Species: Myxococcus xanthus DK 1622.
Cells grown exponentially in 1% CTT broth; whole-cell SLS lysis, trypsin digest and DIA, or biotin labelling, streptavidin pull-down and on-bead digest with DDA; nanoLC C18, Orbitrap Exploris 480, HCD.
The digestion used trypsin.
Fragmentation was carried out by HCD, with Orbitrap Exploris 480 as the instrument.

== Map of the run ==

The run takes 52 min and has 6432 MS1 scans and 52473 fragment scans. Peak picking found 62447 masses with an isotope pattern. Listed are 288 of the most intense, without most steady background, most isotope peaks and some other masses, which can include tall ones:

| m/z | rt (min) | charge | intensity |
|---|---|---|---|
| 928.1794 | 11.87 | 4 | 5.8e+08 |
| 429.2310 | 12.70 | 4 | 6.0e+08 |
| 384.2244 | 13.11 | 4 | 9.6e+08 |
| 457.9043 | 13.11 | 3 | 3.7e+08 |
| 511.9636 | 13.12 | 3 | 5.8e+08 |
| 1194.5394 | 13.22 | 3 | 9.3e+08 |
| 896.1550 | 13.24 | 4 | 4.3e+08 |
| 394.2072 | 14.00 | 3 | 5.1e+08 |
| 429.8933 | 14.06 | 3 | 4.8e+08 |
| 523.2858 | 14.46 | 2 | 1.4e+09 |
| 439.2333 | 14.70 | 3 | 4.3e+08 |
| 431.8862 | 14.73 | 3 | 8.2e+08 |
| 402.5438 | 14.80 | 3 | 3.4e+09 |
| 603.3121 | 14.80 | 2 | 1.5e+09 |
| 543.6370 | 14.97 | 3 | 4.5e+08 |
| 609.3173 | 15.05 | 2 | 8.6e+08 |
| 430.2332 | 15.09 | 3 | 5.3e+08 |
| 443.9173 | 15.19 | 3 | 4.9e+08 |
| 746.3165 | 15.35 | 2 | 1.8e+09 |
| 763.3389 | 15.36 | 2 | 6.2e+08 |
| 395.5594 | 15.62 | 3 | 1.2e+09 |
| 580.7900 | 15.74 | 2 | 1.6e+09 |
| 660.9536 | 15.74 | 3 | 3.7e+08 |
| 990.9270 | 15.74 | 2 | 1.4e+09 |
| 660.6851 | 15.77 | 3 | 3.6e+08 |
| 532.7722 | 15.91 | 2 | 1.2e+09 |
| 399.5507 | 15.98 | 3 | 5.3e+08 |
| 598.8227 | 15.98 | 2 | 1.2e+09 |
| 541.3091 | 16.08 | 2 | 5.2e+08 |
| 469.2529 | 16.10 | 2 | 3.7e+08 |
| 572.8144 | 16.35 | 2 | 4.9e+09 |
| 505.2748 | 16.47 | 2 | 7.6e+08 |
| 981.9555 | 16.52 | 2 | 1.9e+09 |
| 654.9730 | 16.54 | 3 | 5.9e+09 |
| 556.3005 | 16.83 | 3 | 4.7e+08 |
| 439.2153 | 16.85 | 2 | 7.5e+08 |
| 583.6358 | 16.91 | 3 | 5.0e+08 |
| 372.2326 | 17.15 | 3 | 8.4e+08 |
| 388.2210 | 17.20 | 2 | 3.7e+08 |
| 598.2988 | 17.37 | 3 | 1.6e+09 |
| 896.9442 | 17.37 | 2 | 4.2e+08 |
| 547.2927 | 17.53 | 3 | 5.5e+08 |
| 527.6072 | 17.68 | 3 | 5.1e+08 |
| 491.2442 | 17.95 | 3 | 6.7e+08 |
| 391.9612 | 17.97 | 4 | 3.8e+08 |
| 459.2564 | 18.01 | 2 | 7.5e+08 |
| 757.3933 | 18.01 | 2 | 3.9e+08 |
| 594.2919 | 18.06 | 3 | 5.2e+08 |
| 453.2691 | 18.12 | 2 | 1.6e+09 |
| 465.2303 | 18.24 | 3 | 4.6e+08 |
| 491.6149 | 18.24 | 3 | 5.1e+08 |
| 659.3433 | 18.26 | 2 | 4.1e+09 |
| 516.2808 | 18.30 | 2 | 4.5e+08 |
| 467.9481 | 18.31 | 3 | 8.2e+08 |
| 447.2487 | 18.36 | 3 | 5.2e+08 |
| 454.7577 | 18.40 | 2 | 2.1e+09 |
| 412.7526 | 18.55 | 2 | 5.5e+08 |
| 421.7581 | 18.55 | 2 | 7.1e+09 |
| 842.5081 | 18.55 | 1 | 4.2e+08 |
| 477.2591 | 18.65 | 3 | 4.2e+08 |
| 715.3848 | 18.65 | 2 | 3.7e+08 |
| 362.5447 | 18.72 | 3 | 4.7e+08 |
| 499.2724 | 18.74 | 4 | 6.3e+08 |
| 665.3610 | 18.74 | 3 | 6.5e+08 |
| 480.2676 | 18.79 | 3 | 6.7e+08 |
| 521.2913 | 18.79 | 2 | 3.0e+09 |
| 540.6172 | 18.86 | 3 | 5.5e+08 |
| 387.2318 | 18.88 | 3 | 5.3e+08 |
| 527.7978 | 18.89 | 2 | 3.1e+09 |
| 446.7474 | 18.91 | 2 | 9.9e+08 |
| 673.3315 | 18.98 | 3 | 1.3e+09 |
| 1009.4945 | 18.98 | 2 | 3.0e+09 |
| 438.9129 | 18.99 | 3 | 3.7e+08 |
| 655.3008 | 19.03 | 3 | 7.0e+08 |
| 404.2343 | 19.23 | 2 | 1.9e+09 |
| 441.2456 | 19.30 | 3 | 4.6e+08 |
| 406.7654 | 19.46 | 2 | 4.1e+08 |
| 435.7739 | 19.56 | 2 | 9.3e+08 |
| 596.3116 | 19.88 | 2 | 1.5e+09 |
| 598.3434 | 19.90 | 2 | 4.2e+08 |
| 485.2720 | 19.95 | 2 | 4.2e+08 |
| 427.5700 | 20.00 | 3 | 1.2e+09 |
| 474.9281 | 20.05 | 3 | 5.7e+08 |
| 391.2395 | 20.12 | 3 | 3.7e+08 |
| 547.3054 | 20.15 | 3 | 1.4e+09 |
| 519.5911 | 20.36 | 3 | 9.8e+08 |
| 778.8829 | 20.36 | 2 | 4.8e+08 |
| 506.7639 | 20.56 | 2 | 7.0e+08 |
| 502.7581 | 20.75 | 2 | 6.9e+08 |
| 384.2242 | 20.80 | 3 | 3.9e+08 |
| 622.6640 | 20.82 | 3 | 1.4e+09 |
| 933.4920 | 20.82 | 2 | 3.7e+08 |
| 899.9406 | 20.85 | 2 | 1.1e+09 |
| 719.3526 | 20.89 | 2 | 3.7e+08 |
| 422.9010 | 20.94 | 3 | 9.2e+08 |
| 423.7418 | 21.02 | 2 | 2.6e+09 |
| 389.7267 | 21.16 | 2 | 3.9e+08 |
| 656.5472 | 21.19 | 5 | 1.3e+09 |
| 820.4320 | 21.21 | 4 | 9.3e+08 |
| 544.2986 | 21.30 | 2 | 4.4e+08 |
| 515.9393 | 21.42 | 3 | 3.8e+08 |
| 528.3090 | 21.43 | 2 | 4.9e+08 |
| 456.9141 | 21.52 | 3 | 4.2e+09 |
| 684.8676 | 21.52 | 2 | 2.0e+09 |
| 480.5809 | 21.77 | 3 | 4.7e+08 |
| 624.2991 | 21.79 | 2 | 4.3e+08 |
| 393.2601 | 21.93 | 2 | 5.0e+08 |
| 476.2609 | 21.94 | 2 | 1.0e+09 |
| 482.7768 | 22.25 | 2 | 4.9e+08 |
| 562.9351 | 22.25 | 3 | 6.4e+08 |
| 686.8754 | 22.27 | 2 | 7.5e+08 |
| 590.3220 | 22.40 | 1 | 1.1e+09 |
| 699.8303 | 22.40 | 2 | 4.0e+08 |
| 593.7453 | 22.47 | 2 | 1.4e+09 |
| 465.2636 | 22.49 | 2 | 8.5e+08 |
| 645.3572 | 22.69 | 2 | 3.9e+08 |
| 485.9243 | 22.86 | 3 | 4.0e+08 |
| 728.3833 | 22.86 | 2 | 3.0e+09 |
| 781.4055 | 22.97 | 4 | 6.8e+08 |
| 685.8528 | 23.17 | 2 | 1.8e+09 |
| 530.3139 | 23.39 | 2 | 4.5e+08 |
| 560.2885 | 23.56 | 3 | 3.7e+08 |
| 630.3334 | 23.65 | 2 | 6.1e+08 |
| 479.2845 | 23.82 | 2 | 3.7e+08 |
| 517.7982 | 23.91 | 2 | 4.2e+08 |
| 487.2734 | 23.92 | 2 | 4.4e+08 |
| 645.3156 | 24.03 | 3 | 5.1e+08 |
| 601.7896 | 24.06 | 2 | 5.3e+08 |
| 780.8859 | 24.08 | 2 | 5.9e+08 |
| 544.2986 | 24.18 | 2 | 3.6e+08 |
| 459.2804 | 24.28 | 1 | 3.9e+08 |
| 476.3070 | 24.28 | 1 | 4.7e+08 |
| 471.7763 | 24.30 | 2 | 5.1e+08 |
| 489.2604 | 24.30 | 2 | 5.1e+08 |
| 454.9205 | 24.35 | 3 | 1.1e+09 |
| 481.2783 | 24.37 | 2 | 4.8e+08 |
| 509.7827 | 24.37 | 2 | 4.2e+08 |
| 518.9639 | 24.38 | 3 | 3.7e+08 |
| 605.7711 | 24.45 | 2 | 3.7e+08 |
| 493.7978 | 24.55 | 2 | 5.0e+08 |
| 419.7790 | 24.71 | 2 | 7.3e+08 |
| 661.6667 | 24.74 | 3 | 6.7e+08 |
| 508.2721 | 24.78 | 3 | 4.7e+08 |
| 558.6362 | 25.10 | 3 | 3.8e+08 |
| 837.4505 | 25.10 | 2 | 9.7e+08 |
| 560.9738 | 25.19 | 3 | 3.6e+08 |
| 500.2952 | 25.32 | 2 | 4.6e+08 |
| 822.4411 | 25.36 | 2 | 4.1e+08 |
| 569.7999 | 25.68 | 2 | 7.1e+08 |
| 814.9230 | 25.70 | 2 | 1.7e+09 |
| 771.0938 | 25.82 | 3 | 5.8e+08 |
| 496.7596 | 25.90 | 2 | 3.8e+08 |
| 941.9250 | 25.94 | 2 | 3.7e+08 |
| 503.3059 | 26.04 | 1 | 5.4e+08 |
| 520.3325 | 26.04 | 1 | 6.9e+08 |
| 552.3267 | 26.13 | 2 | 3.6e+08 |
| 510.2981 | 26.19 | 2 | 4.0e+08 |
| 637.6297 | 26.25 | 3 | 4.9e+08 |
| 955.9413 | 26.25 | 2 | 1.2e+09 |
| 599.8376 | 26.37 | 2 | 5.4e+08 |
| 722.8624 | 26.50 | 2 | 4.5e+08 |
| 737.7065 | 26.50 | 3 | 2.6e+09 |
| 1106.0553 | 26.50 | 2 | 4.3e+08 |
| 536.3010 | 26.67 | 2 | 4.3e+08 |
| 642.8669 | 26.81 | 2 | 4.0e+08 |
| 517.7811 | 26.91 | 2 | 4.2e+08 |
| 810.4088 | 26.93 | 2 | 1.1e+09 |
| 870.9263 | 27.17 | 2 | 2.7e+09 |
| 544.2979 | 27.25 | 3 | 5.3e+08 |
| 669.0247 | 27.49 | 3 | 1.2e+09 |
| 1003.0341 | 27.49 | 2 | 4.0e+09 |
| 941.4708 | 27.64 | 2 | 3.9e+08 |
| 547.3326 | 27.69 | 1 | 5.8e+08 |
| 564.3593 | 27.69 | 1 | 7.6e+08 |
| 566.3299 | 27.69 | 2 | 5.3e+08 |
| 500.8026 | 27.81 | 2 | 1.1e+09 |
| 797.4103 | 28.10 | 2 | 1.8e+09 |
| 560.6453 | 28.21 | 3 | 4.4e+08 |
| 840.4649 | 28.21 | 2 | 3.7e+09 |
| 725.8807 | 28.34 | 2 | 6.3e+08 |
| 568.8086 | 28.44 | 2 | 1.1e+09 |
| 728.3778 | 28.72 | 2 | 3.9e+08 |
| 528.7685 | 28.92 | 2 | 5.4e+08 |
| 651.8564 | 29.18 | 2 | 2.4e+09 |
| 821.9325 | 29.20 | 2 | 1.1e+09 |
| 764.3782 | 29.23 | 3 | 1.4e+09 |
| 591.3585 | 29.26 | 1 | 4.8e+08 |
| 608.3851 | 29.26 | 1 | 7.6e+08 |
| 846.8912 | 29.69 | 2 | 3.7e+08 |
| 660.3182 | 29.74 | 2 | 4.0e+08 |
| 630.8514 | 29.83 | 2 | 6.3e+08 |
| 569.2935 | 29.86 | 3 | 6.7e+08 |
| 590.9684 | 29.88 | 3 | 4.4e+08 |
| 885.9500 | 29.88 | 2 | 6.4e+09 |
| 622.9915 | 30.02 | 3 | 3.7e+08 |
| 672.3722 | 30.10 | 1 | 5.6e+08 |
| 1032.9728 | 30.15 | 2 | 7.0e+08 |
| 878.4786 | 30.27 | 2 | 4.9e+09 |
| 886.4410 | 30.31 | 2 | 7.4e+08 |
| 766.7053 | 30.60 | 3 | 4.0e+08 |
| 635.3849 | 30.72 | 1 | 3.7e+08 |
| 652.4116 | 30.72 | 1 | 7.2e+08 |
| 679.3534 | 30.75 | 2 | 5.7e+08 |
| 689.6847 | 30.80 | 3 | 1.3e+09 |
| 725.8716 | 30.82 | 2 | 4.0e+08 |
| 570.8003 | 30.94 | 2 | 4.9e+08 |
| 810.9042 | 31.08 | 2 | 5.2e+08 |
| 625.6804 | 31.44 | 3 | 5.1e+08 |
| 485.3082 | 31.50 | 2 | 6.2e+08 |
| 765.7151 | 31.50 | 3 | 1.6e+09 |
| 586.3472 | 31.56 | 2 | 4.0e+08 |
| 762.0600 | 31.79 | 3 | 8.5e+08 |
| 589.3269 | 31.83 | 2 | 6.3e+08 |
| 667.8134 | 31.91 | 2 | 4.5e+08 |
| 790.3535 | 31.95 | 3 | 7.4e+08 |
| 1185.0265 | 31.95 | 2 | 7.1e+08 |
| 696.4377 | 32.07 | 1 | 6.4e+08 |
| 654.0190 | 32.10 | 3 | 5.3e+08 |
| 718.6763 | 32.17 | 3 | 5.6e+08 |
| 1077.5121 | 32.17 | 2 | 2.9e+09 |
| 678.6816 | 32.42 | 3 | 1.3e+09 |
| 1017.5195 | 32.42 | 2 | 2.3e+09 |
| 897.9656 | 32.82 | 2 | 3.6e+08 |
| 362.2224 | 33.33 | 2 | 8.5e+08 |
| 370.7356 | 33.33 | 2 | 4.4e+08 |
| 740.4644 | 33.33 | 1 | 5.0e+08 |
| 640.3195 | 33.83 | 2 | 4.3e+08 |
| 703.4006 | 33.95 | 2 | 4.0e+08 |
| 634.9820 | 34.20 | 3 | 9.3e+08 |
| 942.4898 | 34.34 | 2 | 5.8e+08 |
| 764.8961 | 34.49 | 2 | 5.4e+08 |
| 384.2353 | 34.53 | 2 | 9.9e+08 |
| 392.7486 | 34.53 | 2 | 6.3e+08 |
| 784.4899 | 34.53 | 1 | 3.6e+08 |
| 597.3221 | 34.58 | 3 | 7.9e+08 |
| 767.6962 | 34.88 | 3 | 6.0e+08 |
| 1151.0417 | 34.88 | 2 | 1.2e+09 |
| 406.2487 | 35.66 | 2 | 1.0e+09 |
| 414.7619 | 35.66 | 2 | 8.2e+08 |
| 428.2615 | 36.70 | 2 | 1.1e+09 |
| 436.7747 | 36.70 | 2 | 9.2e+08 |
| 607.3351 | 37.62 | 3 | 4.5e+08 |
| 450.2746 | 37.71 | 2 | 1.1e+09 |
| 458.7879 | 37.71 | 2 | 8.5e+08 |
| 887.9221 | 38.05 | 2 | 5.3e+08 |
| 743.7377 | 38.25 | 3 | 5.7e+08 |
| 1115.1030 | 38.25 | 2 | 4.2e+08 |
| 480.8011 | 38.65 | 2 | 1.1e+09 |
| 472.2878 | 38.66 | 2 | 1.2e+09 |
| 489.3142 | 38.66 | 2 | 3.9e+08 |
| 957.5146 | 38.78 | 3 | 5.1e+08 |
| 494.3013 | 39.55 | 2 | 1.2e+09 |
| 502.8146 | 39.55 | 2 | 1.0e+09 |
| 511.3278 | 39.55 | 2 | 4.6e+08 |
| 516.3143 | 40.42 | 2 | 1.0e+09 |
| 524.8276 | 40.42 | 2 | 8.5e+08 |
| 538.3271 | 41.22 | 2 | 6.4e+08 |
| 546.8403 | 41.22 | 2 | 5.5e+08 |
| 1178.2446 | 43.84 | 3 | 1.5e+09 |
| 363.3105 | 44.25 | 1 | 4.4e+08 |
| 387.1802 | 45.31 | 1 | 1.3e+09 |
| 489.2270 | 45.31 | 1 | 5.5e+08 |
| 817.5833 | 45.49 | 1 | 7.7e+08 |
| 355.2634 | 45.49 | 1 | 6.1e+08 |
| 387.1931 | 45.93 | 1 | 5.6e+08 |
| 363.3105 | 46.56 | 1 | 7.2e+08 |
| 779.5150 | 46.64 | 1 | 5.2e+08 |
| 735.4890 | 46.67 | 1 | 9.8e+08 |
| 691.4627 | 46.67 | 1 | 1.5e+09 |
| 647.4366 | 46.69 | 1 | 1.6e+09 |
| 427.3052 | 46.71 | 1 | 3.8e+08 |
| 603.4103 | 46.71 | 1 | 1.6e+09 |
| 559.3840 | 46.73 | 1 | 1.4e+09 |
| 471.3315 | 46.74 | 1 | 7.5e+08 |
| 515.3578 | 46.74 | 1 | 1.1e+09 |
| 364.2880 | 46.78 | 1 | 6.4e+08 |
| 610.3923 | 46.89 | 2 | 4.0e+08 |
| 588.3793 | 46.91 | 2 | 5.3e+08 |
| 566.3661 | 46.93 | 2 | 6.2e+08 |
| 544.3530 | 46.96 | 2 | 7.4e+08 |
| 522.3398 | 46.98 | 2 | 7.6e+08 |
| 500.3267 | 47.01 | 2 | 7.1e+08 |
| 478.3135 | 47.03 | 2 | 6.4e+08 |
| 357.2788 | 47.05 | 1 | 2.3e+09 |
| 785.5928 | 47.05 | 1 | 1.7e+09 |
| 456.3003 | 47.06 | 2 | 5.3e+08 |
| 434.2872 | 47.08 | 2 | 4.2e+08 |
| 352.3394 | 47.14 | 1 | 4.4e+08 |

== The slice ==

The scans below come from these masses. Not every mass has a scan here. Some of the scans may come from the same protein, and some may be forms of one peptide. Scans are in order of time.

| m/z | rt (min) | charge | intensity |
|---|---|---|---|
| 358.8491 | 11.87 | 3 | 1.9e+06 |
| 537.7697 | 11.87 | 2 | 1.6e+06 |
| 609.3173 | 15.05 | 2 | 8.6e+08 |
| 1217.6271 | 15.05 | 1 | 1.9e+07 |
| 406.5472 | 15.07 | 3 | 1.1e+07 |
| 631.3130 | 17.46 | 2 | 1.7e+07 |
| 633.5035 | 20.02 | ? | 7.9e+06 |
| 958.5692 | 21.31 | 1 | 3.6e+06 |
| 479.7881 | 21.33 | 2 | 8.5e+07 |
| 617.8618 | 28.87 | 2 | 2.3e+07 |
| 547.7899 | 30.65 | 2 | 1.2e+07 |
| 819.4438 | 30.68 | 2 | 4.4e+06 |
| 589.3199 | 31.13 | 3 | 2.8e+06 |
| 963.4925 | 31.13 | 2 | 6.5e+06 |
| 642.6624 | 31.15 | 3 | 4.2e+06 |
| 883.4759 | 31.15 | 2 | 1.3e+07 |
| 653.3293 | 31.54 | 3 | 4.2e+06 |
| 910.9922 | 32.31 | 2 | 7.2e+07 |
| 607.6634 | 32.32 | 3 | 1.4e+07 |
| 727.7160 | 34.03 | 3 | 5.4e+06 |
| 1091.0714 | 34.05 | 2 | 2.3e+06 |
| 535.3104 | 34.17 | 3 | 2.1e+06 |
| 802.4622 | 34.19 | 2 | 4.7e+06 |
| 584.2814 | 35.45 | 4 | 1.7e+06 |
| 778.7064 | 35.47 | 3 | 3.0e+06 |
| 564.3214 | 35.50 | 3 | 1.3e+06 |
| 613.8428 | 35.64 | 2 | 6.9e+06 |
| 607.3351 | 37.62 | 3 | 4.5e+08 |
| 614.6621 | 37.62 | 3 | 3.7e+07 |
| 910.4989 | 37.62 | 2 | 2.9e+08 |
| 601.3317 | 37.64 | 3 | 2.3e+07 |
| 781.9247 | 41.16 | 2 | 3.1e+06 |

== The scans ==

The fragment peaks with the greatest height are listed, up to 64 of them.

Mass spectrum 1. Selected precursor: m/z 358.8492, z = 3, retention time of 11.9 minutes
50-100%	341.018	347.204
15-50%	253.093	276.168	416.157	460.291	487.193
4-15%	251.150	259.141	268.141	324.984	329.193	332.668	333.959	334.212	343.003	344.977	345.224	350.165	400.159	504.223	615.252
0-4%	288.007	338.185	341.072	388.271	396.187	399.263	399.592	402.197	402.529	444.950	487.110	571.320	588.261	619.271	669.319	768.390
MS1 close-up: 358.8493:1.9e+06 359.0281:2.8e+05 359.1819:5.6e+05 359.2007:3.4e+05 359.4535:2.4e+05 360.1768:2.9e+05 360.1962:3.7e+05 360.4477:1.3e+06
Best candidate: DHYAQLATR
Assignment confidence: 0.99
Protein: Tetratricopeptide repeat protein (MXAN_3218, Q1D7F6)
Annotation: {"253.093": "b2", "259.141": "y2-NH3", "276.168": "y2", "329.193": "y3-H2O", "347.204": "y3", "416.157": "b3", "460.291": "y4", "487.193": "b4", "571.320": "y5-NH3", "615.252": "b5"}

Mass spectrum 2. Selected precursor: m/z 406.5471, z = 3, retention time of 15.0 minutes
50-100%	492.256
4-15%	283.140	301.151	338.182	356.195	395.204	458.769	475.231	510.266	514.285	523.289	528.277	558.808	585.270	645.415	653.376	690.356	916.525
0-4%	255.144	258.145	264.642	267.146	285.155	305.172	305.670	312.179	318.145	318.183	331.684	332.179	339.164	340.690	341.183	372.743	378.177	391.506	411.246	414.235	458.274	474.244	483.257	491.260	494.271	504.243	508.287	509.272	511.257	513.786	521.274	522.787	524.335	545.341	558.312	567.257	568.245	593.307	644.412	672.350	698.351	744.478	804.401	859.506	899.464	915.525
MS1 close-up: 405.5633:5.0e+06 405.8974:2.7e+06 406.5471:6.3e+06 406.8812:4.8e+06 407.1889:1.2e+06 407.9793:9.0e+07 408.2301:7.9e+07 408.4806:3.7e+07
Best candidate: ATQLNPTPGYR
Assignment confidence: 0.99
Protein: Tetratricopeptide repeat protein (MXAN_3218, Q1D7F6)
Annotation: {"283.140": "b3-H2O", "301.151": "b3", "318.145": "int. PGY", "338.182": "y2", "356.195": "int. QLN", "378.177": "y3-NH3", "395.204": "y3", "414.235": "b4", "474.244": "y4-H2O", "475.231": "y4-NH3", "492.256": "y4", "510.266": "b5-H2O", "528.277": "b5", "593.307": "y5", "672.350": "y6-H2O", "690.356": "y6", "804.401": "y7"}

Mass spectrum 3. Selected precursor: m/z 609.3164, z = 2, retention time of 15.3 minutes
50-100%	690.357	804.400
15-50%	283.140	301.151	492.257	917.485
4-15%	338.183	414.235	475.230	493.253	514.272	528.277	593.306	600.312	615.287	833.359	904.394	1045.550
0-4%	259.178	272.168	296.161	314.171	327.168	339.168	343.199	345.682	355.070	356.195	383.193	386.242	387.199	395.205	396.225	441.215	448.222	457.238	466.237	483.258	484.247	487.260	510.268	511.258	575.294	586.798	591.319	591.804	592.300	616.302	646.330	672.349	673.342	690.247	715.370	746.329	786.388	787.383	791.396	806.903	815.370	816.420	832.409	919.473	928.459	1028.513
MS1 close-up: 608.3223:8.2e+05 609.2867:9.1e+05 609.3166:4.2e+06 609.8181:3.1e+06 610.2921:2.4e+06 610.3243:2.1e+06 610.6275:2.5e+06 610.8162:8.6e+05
The same neutral mass as scan 2, at another charge and at about the same time. Recurring here: scan 2's b4, b5, y2, y3, y4, y5, y6 and y7.
Best candidate: ATQLNPTPGYR
Assignment confidence: 0.99
Protein: Tetratricopeptide repeat protein (MXAN_3218, Q1D7F6)
Annotation: {"283.140": "b3-H2O", "296.161": "int. PTP", "301.151": "b3", "338.183": "y2", "343.199": "int. TQL", "345.682": "y6²⁺", "356.195": "int. QLN", "386.242": "a4", "395.205": "y3", "396.225": "b4-H2O", "414.235": "b4", "457.238": "int. TQLN", "475.230": "y4-NH3", "492.257": "y4", "510.268": "b5-H2O", "514.272": "y9-H2O²⁺", "528.277": "b5", "575.294": "y5-H2O", "593.306": "y5", "600.312": "precursor-H2O²⁺", "672.349": "y6-H2O", "690.357": "y6", "786.388": "y7-H2O", "804.400": "y7", "917.485": "y8", "1028.513": "y9-NH3", "1045.550": "y9"}
Probably mixed in: EALASMGGNPDR, 2+, precursor 609.28. Ions: b3 314.171, y3 387.199, y6 615.287, y7 746.329, y8 833.359, y9 904.394

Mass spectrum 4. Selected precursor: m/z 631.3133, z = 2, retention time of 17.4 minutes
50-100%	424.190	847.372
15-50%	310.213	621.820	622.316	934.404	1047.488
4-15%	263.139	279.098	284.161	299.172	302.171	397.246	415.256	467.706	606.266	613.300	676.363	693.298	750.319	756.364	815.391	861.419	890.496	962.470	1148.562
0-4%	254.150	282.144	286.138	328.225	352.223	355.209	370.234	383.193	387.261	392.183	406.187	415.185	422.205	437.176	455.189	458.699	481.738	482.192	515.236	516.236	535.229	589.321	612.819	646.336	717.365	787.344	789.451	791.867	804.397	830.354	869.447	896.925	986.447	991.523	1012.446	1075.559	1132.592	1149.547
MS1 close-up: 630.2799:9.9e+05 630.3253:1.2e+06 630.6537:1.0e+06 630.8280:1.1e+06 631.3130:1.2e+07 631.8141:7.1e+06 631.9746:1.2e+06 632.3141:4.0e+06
Best candidate: LTLSPGSAEC(cam)AR
Assignment confidence: 0.99
Protein: Tetratricopeptide repeat protein (MXAN_3218, Q1D7F6)
Annotation: {"284.161": "int. TLS-H2O", "302.171": "int. TLS", "310.213": "b3-H2O", "328.225": "b3", "387.261": "a4", "397.246": "b4-H2O", "406.187": "y3", "415.185": "y8-H2O²⁺", "415.256": "b4", "424.190": "y8²⁺", "458.699": "y9-H2O²⁺", "467.706": "y9²⁺", "535.229": "y4", "606.266": "y5", "693.298": "y6", "750.319": "y7", "847.372": "y8", "934.404": "y9", "1047.488": "y10"}

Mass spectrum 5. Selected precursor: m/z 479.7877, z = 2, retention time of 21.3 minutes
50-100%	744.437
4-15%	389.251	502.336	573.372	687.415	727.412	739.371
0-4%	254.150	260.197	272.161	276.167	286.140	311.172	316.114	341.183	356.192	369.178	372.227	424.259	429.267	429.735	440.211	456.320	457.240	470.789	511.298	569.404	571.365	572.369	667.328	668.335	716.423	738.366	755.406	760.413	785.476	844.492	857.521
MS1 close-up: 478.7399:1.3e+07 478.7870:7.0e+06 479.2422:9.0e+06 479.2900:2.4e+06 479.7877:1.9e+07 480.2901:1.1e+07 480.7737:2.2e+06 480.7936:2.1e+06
Best candidate: TLGNALLTR
Assignment confidence: 0.99
Protein: Tetratricopeptide repeat protein (MXAN_3218, Q1D7F6)
Annotation: {"254.150": "b3-H2O", "272.161": "b3", "276.167": "y2", "356.192": "int. LGNA", "369.178": "b4-NH3", "372.227": "y3-NH3", "389.251": "y3", "429.267": "y8²⁺", "440.211": "b5-NH3", "457.240": "b5", "502.336": "y4", "573.372": "y5", "687.415": "y6", "727.412": "y7-NH3", "744.437": "y7", "857.521": "y8"}

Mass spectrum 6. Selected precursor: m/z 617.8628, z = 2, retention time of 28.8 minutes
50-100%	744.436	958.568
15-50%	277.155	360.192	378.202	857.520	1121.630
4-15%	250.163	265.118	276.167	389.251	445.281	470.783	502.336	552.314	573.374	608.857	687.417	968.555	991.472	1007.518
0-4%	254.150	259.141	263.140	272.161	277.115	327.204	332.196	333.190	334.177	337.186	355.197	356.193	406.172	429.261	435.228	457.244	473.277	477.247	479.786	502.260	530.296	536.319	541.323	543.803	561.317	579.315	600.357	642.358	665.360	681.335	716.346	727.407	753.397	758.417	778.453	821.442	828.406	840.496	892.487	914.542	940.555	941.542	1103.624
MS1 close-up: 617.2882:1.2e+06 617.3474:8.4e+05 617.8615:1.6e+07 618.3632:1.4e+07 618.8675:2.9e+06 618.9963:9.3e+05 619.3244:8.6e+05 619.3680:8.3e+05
Relative to scan 5, this peptide measures about 276.15 Da heavier. Recurring here: scan 5's y2, y3, y4, y5, y6, y7, y8 and y8²⁺.
Best candidate: IYTLGNALLTR
Assignment confidence: 0.99
Protein: Tetratricopeptide repeat protein (MXAN_3218, Q1D7F6)
Annotation: {"254.150": "int. TLG-H2O", "259.141": "b2-H2O", "265.118": "int. YT", "272.161": "int. TLG", "276.167": "y2", "277.155": "b2", "356.193": "int. LGNA", "360.192": "b3-H2O", "378.202": "b3", "389.251": "y3", "429.261": "y8²⁺", "470.783": "y9-H2O²⁺", "473.277": "b4-H2O", "479.786": "y9²⁺", "502.336": "y4", "530.296": "b5-H2O", "552.314": "y10-H2O²⁺", "561.317": "y10²⁺", "573.374": "y5", "608.857": "precursor-H2O²⁺", "687.417": "y6", "727.407": "y7-NH3", "744.436": "y7", "840.496": "y8-NH3", "857.520": "y8", "940.555": "y9-H2O", "941.542": "b9-H2O", "958.568": "y9", "1103.624": "y10-H2O", "1121.630": "y10"}

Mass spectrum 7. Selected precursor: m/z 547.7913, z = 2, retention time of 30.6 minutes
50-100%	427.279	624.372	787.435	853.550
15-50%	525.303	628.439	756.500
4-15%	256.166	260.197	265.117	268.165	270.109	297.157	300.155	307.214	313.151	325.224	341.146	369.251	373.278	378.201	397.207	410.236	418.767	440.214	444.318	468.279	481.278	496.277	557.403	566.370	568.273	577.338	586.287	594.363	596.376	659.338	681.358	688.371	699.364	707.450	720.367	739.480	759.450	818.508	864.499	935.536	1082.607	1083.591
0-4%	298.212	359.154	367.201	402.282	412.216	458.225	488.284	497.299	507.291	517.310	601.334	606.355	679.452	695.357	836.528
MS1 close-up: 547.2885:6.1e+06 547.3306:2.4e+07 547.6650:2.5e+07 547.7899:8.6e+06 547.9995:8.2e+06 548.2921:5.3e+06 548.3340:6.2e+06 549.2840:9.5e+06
Best candidate: ESAAVQIYTL
Assignment confidence: 0.80
Protein: Tetratricopeptide repeat protein (MXAN_3218, Q1D7F6), if the peptide is right
Annotation: {"270.109": "b3-H2O", "341.146": "b4-H2O", "359.154": "b4", "378.201": "y3-H2O", "440.214": "b5-H2O", "458.225": "b5", "568.273": "b6-H2O", "586.287": "b6", "681.358": "b7-H2O", "699.364": "b7"}

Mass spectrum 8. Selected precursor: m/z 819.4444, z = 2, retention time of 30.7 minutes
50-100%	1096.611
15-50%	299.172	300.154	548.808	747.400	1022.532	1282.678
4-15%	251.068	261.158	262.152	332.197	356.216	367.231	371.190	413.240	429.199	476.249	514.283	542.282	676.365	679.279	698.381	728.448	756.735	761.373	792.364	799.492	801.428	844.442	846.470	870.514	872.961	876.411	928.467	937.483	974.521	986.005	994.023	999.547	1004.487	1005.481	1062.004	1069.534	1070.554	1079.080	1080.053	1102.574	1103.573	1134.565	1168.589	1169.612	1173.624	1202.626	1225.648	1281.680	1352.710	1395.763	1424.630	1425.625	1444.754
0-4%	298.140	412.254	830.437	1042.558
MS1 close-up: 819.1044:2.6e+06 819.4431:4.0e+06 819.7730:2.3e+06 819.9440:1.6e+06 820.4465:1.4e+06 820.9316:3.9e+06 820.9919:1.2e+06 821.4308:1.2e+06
Best candidate: LELGEPEAAAQLLQR
Assignment confidence: 0.99
Protein: Tetratricopeptide repeat protein (MXAN_3218, Q1D7F6)
Annotation: {"298.140": "int. PEA", "300.154": "int. ELG", "356.216": "b3", "413.240": "b4", "429.199": "int. ELGE", "514.283": "a5", "542.282": "b5", "548.808": "y10²⁺", "698.381": "y13²⁺", "728.448": "y6", "799.492": "y7", "870.514": "y8", "999.547": "y9", "1096.611": "y10", "1225.648": "y11", "1282.678": "y12", "1395.763": "y13"}

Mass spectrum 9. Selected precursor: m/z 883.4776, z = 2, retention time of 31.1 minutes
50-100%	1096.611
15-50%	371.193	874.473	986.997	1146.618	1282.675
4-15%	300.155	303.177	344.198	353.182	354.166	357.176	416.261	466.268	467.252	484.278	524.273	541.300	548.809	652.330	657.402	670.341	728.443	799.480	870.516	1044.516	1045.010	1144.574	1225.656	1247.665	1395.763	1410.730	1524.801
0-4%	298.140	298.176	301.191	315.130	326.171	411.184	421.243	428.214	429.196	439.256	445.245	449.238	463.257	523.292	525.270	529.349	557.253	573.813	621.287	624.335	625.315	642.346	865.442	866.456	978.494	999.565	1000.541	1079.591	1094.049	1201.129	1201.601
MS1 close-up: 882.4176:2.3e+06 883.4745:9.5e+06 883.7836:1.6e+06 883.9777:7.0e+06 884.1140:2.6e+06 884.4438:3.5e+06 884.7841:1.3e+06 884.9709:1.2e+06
Relative to scan 8, the neutral mass is about 128.07 Da heavier. Shared peaks include scan 8's y7, y8, y9, y10, y10²⁺, y11, y12 and y13. Shifted by that mass: scan 8's b3 to 484.278 (b4 here), b4 to 541.300 (b5 here), b5 to 670.341 (b6 here).
Best candidate: QLELGEPEAAAQLLQR
Assignment confidence: 0.99
Protein: Tetratricopeptide repeat protein (MXAN_3218, Q1D7F6)
Annotation: {"298.140": "int. PEA", "300.155": "int. ELG", "303.177": "y2", "353.182": "b3-H2O", "354.166": "b3-NH3", "371.193": "b3", "416.261": "y3", "429.196": "int. ELGE", "466.268": "b4-H2O", "467.252": "b4-NH3", "484.278": "b4", "523.292": "b5-H2O", "524.273": "b5-NH3", "529.349": "y4", "541.300": "b5", "548.809": "y10²⁺", "642.346": "a6", "652.330": "b6-H2O", "657.402": "y5", "670.341": "b6", "728.443": "y6", "799.480": "y7", "870.516": "y8", "874.473": "precursor-H2O²⁺", "999.565": "y9", "1079.591": "y10-NH3", "1096.611": "y10", "1225.656": "y11", "1282.675": "y12", "1395.763": "y13", "1524.801": "y14"}

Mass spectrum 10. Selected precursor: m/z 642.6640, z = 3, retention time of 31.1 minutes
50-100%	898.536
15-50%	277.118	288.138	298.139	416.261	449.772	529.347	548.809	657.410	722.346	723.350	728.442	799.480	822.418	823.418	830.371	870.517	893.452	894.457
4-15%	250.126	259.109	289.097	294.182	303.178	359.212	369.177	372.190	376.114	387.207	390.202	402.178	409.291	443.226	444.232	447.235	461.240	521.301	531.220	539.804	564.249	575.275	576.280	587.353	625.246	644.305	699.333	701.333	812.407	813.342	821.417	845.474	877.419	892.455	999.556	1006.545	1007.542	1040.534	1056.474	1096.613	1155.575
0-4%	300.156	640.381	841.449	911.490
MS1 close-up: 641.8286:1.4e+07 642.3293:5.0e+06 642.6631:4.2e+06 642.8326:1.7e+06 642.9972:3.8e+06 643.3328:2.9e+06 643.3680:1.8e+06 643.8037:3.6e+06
Compared with scan 9, this peptide measures about 160.03 Da heavier. The two peak together, so the shorter may have broken off the longer in the ion source. Recurring here: that scan's y4, y5, y6, y7, y8, y9, y10 and y10²⁺. Moved by the same mass: that scan's b3 to 531.220 (b4 here), b4 to 644.305 (b5 here), b5 to 701.333 (b6 here), b6 to 830.371 (b7 here).
Best candidate: C(cam)QLELGEPEAAAQLLQR
Assignment confidence: 0.99
Protein: Tetratricopeptide repeat protein (MXAN_3218, Q1D7F6)
Annotation: {"289.097": "b2", "298.139": "int. PEA", "300.156": "int. ELG", "303.178": "y2", "369.177": "int. PEAA", "402.178": "b3", "416.261": "y3", "529.347": "y4", "531.220": "b4", "539.804": "y10-H2O²⁺", "548.809": "y10²⁺", "640.381": "y5-NH3", "644.305": "b5", "657.410": "y5", "701.333": "b6", "728.442": "y6", "799.480": "y7", "813.342": "b7-NH3", "830.371": "b7", "870.517": "y8", "999.556": "y9", "1056.474": "b9", "1096.613": "y10"}

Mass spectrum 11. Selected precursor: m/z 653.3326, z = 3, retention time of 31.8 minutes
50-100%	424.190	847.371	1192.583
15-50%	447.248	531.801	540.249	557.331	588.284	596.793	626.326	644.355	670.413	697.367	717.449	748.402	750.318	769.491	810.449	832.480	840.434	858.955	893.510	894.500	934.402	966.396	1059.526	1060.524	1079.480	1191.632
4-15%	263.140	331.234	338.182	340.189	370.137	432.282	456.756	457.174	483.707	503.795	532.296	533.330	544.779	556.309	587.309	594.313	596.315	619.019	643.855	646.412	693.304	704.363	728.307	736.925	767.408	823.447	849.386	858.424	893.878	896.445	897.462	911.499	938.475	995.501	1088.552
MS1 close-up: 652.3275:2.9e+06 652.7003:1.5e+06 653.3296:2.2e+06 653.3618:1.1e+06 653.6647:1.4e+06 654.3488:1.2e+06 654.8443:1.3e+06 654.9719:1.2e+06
Relative to scan 4, this peptide measures about 696.36 Da heavier. Shared peaks include that scan's y6, y7, y8, y8²⁺ and y9.
Best candidate: HVFELALTLSPGSAEC(cam)AR
Assignment confidence: 0.90
Protein: Tetratricopeptide repeat protein (MXAN_3218, Q1D7F6)
Annotation: {"424.190": "y8²⁺", "447.248": "b8-H2O²⁺", "556.309": "b10²⁺", "626.326": "b5", "693.304": "y6", "697.367": "b6", "750.318": "y7", "810.449": "b7", "847.371": "y8", "911.499": "b8", "934.402": "y9"}

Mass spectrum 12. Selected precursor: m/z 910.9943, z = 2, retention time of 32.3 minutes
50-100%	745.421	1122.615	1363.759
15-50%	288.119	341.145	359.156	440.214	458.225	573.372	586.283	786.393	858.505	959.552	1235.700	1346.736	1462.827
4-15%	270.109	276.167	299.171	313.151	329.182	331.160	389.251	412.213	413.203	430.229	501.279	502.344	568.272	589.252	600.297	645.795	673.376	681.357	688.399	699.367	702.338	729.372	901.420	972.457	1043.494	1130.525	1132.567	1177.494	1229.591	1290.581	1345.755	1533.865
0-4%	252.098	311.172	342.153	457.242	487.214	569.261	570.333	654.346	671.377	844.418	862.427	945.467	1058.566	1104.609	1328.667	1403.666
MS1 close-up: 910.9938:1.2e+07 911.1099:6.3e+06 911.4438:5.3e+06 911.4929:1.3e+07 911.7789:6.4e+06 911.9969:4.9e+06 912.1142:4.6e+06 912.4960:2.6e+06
Relative to scan 6, this peptide measures about 586.26 Da heavier. Recurring here: that scan's y2, y3 and y5.
Best candidate: ESAAVQIYTLGN(deam)ALLTR
Assignment confidence: 0.99
Protein: Tetratricopeptide repeat protein (MXAN_3218, Q1D7F6)
Annotation: {"270.109": "b3-H2O", "276.167": "y2", "288.119": "b3", "299.171": "int. AVQ", "329.182": "int. SAAV", "331.160": "a4", "341.145": "b4-H2O", "359.156": "b4", "389.251": "y3", "430.229": "a5", "440.214": "b5-H2O", "458.225": "b5", "568.272": "b6-H2O", "569.261": "b6-NH3", "573.372": "y5", "586.283": "b6", "671.377": "y6-NH3", "673.376": "y12-H2O²⁺", "681.357": "b7-H2O", "688.399": "y6", "699.367": "b7", "745.421": "y7", "844.418": "b8-H2O", "858.505": "y8", "862.427": "b8", "945.467": "b9-H2O", "959.552": "y9", "1104.609": "y10-H2O", "1122.615": "y10", "1235.700": "y11", "1345.755": "y12-H2O", "1346.736": "y12-NH3", "1363.759": "y12", "1462.827": "y13", "1533.865": "y14"}

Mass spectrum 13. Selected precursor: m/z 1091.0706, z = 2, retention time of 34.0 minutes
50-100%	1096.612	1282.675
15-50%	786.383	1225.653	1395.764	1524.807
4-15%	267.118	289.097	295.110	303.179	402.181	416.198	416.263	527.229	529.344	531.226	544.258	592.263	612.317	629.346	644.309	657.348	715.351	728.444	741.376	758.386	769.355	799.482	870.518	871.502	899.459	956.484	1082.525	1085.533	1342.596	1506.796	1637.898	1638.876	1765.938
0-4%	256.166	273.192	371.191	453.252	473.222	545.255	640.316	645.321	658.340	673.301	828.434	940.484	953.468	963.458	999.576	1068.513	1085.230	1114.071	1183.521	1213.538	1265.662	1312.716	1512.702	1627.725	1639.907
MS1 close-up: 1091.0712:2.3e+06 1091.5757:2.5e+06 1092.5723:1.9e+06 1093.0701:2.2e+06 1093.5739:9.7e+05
Against scan 10, this peptide measures about 255.16 Da heavier. The peaks in common include that scan's y2, y3, y4, y6, y7, y8 and y10. Shifted by that mass: that scan's b2 to 544.258 (b5 here), b3 to 657.348 (b6 here), b4 to 786.383 (b7 here), b5 to 899.459 (b8 here), b6 to 956.484 (b9 here).
Best candidate: AALC(cam)QLELGEPEAAAQLLQR
Assignment confidence: 0.99
Protein: Tetratricopeptide repeat protein (MXAN_3218, Q1D7F6)
Annotation: {"256.166": "b3", "289.097": "int. C(cam)Q", "303.179": "y2", "371.191": "int. QLE", "402.181": "int. LC(cam)Q", "416.198": "b4", "416.263": "y3", "473.222": "int. ALC(cam)Q", "527.229": "b5-NH3", "529.344": "y4", "531.226": "int. C(cam)QLE", "544.258": "b5", "629.346": "a6", "640.316": "b6-NH3", "657.348": "b6", "728.444": "y6", "758.386": "a7", "769.355": "b7-NH3", "786.383": "b7", "799.482": "y7", "870.518": "y8", "899.459": "b8", "956.484": "b9", "1068.513": "b10-NH3", "1085.533": "b10", "1096.612": "y10", "1225.653": "y11", "1265.662": "y12-NH3", "1282.675": "y12", "1395.764": "y13", "1506.796": "y14-H2O", "1524.807": "y14", "1637.898": "y15", "1765.938": "y16"}

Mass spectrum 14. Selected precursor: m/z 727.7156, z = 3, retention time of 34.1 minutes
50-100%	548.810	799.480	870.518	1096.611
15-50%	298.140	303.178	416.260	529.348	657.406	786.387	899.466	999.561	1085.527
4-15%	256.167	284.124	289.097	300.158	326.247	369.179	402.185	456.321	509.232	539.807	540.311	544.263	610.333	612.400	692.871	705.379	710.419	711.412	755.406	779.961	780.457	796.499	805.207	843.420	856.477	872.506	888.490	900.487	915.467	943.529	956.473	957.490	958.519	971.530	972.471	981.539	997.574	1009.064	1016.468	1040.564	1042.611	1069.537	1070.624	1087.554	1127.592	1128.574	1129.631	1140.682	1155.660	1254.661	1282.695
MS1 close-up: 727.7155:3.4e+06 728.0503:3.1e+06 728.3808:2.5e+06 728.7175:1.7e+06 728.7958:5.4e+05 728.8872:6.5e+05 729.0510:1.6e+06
Same neutral mass as scan 13, at another charge and at about the same time. Recurring here: scan 13's b10, y2, y3, y4, y7, y8, y10 and y12.
Best candidate: AALC(cam)QLELGEPEAAAQLLQR
Assignment confidence: 0.99
Protein: Tetratricopeptide repeat protein (MXAN_3218, Q1D7F6)
Annotation: {"256.167": "b3", "284.124": "int. GEP", "289.097": "int. C(cam)Q", "298.140": "int. PEA", "300.158": "int. ELG", "303.178": "y2", "369.179": "int. PEAA", "402.185": "int. LC(cam)Q", "416.260": "y3", "529.348": "y4", "539.807": "y10-H2O²⁺", "544.263": "b5", "548.810": "y10²⁺", "657.406": "y5", "711.412": "y6-NH3", "786.387": "b7", "799.480": "y7", "870.518": "y8", "899.466": "b8", "981.539": "y9-H2O", "999.561": "y9", "1085.527": "b10", "1096.611": "y10", "1282.695": "y12"}

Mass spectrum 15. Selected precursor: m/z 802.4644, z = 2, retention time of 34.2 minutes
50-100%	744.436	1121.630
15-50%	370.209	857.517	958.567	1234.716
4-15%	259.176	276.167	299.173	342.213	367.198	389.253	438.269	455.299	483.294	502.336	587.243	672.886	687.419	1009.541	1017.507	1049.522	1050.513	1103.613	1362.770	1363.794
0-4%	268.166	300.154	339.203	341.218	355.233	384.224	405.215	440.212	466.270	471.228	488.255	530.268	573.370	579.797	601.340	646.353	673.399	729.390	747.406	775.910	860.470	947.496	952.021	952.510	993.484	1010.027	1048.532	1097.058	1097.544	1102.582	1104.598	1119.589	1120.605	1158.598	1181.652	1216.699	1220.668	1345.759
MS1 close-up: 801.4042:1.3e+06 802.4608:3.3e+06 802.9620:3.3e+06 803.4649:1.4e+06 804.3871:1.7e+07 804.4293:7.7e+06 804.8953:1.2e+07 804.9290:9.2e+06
Against scan 6, this peptide measures about 369.20 Da heavier. The peaks in common include scan 6's y3, y4, y5, y6, y7, y8, y9 and y10. Shifted by that mass: that scan's b2 to 646.353 (b6 here), b3 to 747.406 (b7 here).
Best candidate: AAVQIYTLGNALLTR
Assignment confidence: 0.99
Protein: Tetratricopeptide repeat protein (MXAN_3218, Q1D7F6)
Annotation: {"276.167": "y2", "299.173": "int. AVQ", "341.218": "int. VQI", "342.213": "a4", "370.209": "b4", "389.253": "y3", "405.215": "int. QIY", "455.299": "a5", "466.270": "b5-NH3", "483.294": "b5", "502.336": "y4", "573.370": "y5", "646.353": "b6", "672.886": "y12-H2O²⁺", "687.419": "y6", "729.390": "b7-H2O", "744.436": "y7", "747.406": "b7", "857.517": "y8", "958.567": "y9", "1102.582": "b11", "1103.613": "y10-H2O", "1104.598": "y10-NH3", "1121.630": "y10", "1216.699": "y11-H2O", "1234.716": "y11", "1345.759": "y12-NH3", "1362.770": "y12"}

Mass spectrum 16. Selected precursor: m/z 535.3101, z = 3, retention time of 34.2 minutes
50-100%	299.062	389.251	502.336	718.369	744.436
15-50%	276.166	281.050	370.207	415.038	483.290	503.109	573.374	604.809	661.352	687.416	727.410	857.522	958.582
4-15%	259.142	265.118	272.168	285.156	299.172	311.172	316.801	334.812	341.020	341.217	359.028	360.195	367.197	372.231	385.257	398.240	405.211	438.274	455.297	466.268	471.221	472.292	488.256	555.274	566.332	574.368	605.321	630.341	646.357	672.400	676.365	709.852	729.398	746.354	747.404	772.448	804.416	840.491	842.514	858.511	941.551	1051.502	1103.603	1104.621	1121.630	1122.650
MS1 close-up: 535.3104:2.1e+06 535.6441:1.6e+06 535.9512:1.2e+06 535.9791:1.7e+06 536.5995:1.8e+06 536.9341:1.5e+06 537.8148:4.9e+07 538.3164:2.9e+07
Same neutral mass as scan 15, at another charge and at about the same time. Shared peaks include that scan's y2, y3, y4, y5, y6, y7, y8 and y10.
Best candidate: AAVQIYTLGNALLTR
Assignment confidence: 0.99
Protein: Tetratricopeptide repeat protein (MXAN_3218, Q1D7F6)
Annotation: {"259.142": "y2-NH3", "265.118": "int. YT", "276.166": "y2", "285.156": "int. LGN", "299.172": "int. AVQ", "341.217": "int. VQI", "370.207": "b4", "389.251": "y3", "405.211": "int. QIY", "455.297": "a5", "466.268": "b5-NH3", "483.290": "b5", "502.336": "y4", "573.374": "y5", "646.357": "b6", "687.416": "y6", "727.410": "y7-NH3", "729.398": "b7-H2O", "744.436": "y7", "747.404": "b7", "840.491": "y8-NH3", "857.522": "y8", "941.551": "y9-NH3", "1121.630": "y10"}

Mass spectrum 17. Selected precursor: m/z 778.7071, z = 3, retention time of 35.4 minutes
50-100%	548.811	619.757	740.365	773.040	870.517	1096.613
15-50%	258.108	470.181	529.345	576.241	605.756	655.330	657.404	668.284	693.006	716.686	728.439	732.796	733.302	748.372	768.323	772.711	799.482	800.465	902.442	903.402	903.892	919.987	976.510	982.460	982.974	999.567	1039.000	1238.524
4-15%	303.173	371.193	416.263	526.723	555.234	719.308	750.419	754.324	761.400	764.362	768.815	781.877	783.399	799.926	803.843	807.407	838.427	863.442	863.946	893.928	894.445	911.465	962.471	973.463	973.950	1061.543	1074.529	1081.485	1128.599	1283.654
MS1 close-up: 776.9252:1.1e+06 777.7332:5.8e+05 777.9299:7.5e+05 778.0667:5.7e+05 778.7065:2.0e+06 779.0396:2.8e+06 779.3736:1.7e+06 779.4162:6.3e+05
Compared with scan 13, the neutral mass is about 152.97 Da heavier. Recurring here: that scan's y2, y3, y4, y6, y7, y8 and y10. Moved by the same mass: scan 13's b10 to 1238.524 (b11 here).
Best candidate: DAALC(cam)QLELGEPEAAAQLLQR + a calcium ion in place of two protons (+37.947 Da) (site open)
Assignment confidence: 0.90
Protein: Tetratricopeptide repeat protein (MXAN_3218, Q1D7F6)
Annotation: {"258.108": "b3", "303.173": "y2", "371.193": "b4", "416.263": "y3", "529.345": "y4", "548.811": "y10²⁺", "657.404": "y5", "693.006": "y18³⁺", "716.686": "y19³⁺", "728.439": "y6", "740.365": "y20³⁺", "772.711": "precursor-H2O³⁺", "773.040": "precursor-NH3³⁺", "781.877": "y14²⁺", "799.482": "y7", "838.427": "y15²⁺", "870.517": "y8", "893.928": "y16-NH3²⁺", "902.442": "y16²⁺", "973.463": "y17-H2O²⁺", "973.950": "y17-NH3²⁺", "982.460": "y17²⁺", "999.567": "y9", "1039.000": "y18²⁺", "1074.529": "y19²⁺", "1096.613": "y10", "1238.524": "b11"}

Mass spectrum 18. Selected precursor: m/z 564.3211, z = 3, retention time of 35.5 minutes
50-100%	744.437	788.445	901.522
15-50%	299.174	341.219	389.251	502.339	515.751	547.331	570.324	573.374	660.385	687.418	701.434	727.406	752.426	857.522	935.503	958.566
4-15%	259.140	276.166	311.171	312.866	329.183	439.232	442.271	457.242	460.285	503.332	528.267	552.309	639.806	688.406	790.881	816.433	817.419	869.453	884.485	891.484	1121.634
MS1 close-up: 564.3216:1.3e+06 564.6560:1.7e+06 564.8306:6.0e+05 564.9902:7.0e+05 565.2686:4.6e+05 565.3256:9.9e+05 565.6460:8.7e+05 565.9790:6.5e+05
Against scan 15, this peptide measures about 87.03 Da heavier. The peaks in common include that scan's y3, y4, y5, y6, y7, y8, y9 and y10. Shifted by that mass: scan 15's b4 to 457.242 (b5 here), b5 to 570.324 (b6 here).
Best candidate: SAAVQIYTLGNALLTR
Assignment confidence: 0.99
Protein: Tetratricopeptide repeat protein (MXAN_3218, Q1D7F6)
Annotation: {"259.140": "y2-NH3", "276.166": "y2", "299.174": "int. AVQ", "311.171": "b4-H2O", "329.183": "b4", "341.219": "int. VQI", "389.251": "y3", "439.232": "b5-H2O", "457.242": "b5", "502.339": "y4", "552.309": "b6-H2O", "570.324": "b6", "573.374": "y5", "687.418": "y6", "727.406": "y7-NH3", "744.437": "y7", "816.433": "b8-H2O", "817.419": "b8-NH3", "857.522": "y8", "958.566": "y9", "1121.634": "y10"}

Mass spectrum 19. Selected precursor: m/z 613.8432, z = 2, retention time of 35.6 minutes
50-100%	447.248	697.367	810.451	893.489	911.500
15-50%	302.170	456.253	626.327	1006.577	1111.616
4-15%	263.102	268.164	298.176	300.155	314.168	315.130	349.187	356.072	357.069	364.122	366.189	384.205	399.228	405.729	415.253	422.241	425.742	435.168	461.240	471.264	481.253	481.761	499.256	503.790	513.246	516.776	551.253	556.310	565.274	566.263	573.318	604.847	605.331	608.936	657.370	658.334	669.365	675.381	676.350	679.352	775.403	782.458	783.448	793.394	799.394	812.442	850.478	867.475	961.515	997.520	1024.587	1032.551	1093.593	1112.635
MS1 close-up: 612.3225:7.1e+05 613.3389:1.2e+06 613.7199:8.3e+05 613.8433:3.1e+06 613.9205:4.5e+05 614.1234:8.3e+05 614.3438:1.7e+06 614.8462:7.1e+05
Compared with scan 11, this peptide measures about 731.30 Da lighter. Recurring here: that scan's b5, b6, b7, b8 and b10²⁺.
Best candidate: HVFELALTLSP
Assignment confidence: 0.99
Protein: Tetratricopeptide repeat protein (MXAN_3218, Q1D7F6)
Annotation: {"298.176": "y3-H2O", "302.170": "int. TLS", "349.187": "b6²⁺", "366.189": "b3-H2O", "384.205": "b3", "399.228": "y4-H2O", "405.729": "b7²⁺", "415.253": "int. LTLS", "447.248": "b8-H2O²⁺", "456.253": "b8²⁺", "461.240": "int. FELA", "503.790": "b9-H2O²⁺", "513.246": "b4", "556.310": "b10²⁺", "605.331": "precursor-NH3²⁺", "626.327": "b5", "679.352": "b6-H2O", "697.367": "b6", "782.458": "a7", "810.451": "b7", "893.489": "b8-H2O", "911.500": "b8", "1006.577": "b9-H2O", "1024.587": "b9", "1111.616": "b10"}

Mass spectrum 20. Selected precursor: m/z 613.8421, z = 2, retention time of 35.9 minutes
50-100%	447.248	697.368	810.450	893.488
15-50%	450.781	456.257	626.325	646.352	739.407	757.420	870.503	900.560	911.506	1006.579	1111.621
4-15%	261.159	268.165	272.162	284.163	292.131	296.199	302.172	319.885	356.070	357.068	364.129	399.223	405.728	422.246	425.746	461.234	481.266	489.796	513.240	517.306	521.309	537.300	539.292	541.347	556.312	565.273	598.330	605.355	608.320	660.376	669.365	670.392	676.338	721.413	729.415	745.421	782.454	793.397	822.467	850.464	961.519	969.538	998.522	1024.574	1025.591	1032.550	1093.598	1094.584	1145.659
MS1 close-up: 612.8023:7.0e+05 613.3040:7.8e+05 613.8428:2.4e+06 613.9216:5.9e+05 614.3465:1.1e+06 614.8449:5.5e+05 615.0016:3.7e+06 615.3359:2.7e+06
The same precursor as scan 19 and at about the same time. Recurring here: scan 19's b6, b7, b7²⁺, b8, b8²⁺, b9, b10 and b10²⁺.
Best candidate: HVFELALTLSP
Assignment confidence: 0.99
Protein: Tetratricopeptide repeat protein (MXAN_3218, Q1D7F6)
Annotation: {"302.172": "int. TLS", "399.223": "y4-H2O", "405.728": "b7²⁺", "447.248": "b8-H2O²⁺", "456.257": "b8²⁺", "513.240": "b4", "556.312": "b10²⁺", "598.330": "a5", "608.320": "b5-H2O", "626.325": "b5", "697.368": "b6", "782.454": "a7", "810.450": "b7", "893.488": "b8-H2O", "911.506": "b8", "1006.579": "b9-H2O", "1024.574": "b9", "1093.598": "b10-H2O", "1111.621": "b10"}

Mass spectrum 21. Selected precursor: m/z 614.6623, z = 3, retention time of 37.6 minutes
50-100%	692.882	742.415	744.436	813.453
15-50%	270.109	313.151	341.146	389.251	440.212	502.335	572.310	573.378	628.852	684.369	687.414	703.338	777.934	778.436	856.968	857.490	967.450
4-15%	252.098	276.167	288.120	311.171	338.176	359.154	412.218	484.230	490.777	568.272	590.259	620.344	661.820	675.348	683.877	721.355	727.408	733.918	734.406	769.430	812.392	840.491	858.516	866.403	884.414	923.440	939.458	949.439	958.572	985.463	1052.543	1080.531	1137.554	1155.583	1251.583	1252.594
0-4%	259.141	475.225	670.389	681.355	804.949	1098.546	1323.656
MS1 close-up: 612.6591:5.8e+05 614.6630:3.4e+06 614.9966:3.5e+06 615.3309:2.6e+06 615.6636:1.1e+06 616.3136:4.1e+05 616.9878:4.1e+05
Best candidate: no confident match

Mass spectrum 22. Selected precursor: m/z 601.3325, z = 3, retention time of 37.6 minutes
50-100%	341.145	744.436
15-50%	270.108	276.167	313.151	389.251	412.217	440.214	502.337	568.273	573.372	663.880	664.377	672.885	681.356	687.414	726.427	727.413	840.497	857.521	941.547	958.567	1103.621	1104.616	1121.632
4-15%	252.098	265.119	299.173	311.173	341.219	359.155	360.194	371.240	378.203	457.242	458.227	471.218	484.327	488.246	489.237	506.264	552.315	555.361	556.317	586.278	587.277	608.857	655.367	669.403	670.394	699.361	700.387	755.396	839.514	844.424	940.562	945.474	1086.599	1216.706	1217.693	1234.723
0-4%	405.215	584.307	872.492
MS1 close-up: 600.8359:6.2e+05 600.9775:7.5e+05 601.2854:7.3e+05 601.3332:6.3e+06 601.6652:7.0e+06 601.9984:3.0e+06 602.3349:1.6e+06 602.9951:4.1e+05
Relative to scan 12, this peptide measures about 19.00 Da lighter. Recurring here: that scan's b4, b5, b6, b7, y2, y3 and y5. Moved by the same mass: scan 12's y9 to 940.562, y10 to 1103.621, y11 to 1216.706.
Best candidate: ESAAVQIYT(-h2o)LGNALLTR
Assignment confidence: 0.85
Protein: Tetratricopeptide repeat protein (MXAN_3218, Q1D7F6)
Annotation: {"270.108": "b3-H2O", "276.167": "y2", "299.173": "int. AVQ", "341.145": "b4-H2O", "341.219": "int. VQI", "359.155": "b4", "360.194": "int. IYT(-h2o)", "371.240": "y3-H2O", "389.251": "y3", "405.215": "int. QIY", "440.214": "b5-H2O", "458.227": "b5", "484.327": "y4-H2O", "502.337": "y4", "552.315": "y10²⁺", "555.361": "y5-H2O", "568.273": "b6-H2O", "573.372": "y5", "586.278": "b6", "608.857": "y11²⁺", "663.880": "y12-H2O²⁺", "664.377": "y12-NH3²⁺", "669.403": "y6-H2O", "670.394": "y6-NH3", "672.885": "y12²⁺", "681.356": "b7-H2O", "687.414": "y6", "699.361": "b7", "726.427": "y7-H2O", "727.413": "y7-NH3", "744.436": "y7", "839.514": "y8-H2O", "840.497": "y8-NH3", "844.424": "b8-H2O", "857.521": "y8", "940.562": "y9", "945.474": "b9", "1086.599": "y10-NH3", "1103.621": "y10", "1104.616": "y10 iso1", "1216.706": "y11"}

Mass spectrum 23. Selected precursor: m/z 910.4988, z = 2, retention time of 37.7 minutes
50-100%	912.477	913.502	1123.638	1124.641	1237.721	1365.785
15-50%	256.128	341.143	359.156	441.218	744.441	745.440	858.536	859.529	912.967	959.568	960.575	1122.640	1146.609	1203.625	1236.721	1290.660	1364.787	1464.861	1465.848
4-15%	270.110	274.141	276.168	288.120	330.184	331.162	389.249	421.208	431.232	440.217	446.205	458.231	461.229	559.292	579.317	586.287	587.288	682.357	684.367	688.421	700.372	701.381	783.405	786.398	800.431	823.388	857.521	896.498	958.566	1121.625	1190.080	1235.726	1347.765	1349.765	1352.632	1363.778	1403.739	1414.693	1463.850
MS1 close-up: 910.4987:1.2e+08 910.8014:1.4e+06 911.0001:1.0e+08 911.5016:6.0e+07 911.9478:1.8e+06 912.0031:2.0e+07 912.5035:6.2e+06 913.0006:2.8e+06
Against scan 12, the neutral mass is about 0.99 Da lighter. The peaks in common include that scan's b3, b4, b5, b6, y2 and y3. Shifted by that mass: that scan's y7 to 744.441, y8 to 857.521, y9 to 958.566, y10 to 1121.625.
Best candidate: ESAAVQIYTLGNALLTR
Assignment confidence: 0.90
Protein: Tetratricopeptide repeat protein (MXAN_3218, Q1D7F6)
Annotation: {"270.110": "b3-H2O", "276.168": "y2", "288.120": "b3", "331.162": "a4", "341.143": "b4-H2O", "359.156": "b4", "389.249": "y3", "440.217": "b5-H2O", "458.231": "b5", "586.287": "b6", "744.441": "y7", "857.521": "y8", "958.566": "y9", "1121.625": "y10", "1414.693": "b14-NH3"}

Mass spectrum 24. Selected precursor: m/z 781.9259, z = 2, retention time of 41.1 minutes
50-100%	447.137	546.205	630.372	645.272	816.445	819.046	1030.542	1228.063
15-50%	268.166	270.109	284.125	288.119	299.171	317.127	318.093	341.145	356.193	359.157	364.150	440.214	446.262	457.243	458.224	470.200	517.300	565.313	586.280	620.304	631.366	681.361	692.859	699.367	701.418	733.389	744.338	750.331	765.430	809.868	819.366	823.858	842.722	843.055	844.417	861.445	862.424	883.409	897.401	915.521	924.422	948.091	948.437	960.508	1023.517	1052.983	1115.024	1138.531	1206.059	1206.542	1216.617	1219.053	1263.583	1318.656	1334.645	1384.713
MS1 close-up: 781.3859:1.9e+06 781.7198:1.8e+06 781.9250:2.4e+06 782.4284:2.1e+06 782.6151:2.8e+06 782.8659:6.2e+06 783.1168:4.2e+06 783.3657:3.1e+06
Relative to scan 23, this peptide measures about 257.15 Da lighter. Shared peaks include that scan's b3, b4, b5 and b6. Shifted by that mass: scan 23's y9 to 701.418 (y7 here).
Best candidate: ESAAVQIYTLGNALL
Assignment confidence: 0.99
Protein: Tetratricopeptide repeat protein (MXAN_3218, Q1D7F6)
Annotation: {"270.109": "b3-H2O", "288.119": "b3", "341.145": "b4-H2O", "359.157": "b4", "440.214": "b5-H2O", "458.224": "b5", "586.280": "b6", "681.361": "b7-H2O", "699.367": "b7", "701.418": "y7", "844.417": "b8-H2O", "862.424": "b8", "1318.656": "b13"}

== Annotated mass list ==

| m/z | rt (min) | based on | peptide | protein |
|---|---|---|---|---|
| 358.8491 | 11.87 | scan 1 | DHYAQLATR | Tetratricopeptide repeat protein (Q1D7F6) |
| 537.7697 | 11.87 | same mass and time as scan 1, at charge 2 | DHYAQLATR | Tetratricopeptide repeat protein (Q1D7F6) |
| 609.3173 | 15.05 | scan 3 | ATQLNPTPGYR | Tetratricopeptide repeat protein (Q1D7F6) |
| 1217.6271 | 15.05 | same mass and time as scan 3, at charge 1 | ATQLNPTPGYR | Tetratricopeptide repeat protein (Q1D7F6) |
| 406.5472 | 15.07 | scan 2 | ATQLNPTPGYR | Tetratricopeptide repeat protein (Q1D7F6) |
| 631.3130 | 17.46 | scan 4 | LTLSPGSAEC(cam)AR | Tetratricopeptide repeat protein (Q1D7F6) |
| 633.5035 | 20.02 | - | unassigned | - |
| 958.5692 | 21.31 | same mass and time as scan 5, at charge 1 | TLGNALLTR | Tetratricopeptide repeat protein (Q1D7F6) |
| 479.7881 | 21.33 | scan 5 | TLGNALLTR | Tetratricopeptide repeat protein (Q1D7F6) |
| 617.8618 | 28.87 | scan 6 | IYTLGNALLTR | Tetratricopeptide repeat protein (Q1D7F6) |
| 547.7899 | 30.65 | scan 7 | ESAAVQIYTL (uncertain) | Tetratricopeptide repeat protein (Q1D7F6), if the peptide is right |
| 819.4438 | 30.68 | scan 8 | LELGEPEAAAQLLQR | Tetratricopeptide repeat protein (Q1D7F6) |
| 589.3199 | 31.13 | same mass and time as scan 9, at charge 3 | QLELGEPEAAAQLLQR | Tetratricopeptide repeat protein (Q1D7F6) |
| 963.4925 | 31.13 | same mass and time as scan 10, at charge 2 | C(cam)QLELGEPEAAAQLLQR | Tetratricopeptide repeat protein (Q1D7F6) |
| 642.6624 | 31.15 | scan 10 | C(cam)QLELGEPEAAAQLLQR | Tetratricopeptide repeat protein (Q1D7F6) |
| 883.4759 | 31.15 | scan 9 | QLELGEPEAAAQLLQR | Tetratricopeptide repeat protein (Q1D7F6) |
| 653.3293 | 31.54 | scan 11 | HVFELALTLSPGSAEC(cam)AR | Tetratricopeptide repeat protein (Q1D7F6) |
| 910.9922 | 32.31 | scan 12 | ESAAVQIYTLGN(deam)ALLTR | Tetratricopeptide repeat protein (Q1D7F6) |
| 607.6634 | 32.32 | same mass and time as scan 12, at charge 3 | ESAAVQIYTLGN(deam)ALLTR | Tetratricopeptide repeat protein (Q1D7F6) |
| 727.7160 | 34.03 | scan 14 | AALC(cam)QLELGEPEAAAQLLQR | Tetratricopeptide repeat protein (Q1D7F6) |
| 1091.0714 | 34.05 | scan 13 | AALC(cam)QLELGEPEAAAQLLQR | Tetratricopeptide repeat protein (Q1D7F6) |
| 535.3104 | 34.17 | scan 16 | AAVQIYTLGNALLTR | Tetratricopeptide repeat protein (Q1D7F6) |
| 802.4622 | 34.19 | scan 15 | AAVQIYTLGNALLTR | Tetratricopeptide repeat protein (Q1D7F6) |
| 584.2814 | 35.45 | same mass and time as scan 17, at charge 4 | DAALC(cam)QLELGEPEAAAQLLQR, carrying a calcium ion in place of two protons (+37.947 Da) at an undetermined site | Tetratricopeptide repeat protein (Q1D7F6) |
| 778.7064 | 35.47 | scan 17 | DAALC(cam)QLELGEPEAAAQLLQR with a calcium ion in place of two protons (+37.947 Da); the site is not settled | Tetratricopeptide repeat protein (Q1D7F6) |
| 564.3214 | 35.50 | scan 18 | SAAVQIYTLGNALLTR | Tetratricopeptide repeat protein (Q1D7F6) |
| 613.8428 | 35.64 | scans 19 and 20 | HVFELALTLSP | Tetratricopeptide repeat protein (Q1D7F6) |
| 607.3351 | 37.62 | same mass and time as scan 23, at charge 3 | ESAAVQIYTLGNALLTR | Tetratricopeptide repeat protein (Q1D7F6) |
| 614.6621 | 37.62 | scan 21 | unassigned | - |
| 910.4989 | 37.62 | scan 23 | ESAAVQIYTLGNALLTR | Tetratricopeptide repeat protein (Q1D7F6) |
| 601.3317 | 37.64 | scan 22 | ESAAVQIYT(-h2o)LGNALLTR | Tetratricopeptide repeat protein (Q1D7F6) |
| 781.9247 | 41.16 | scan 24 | ESAAVQIYTLGNALL | Tetratricopeptide repeat protein (Q1D7F6) |

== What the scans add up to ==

- Scans 1, 2, 3, 4, 5, 6, 8, 9, 10, 11, 12, 13, 14, 15, 16, 17, 18, 19, 20, 22, 23 and 24: 16 peptides of Tetratricopeptide repeat protein (MXAN_3218, Q1D7F6). These scans cover residues 78-126, 141-158 and 174-182 of its 188 residues. Scan 7 may belong here too.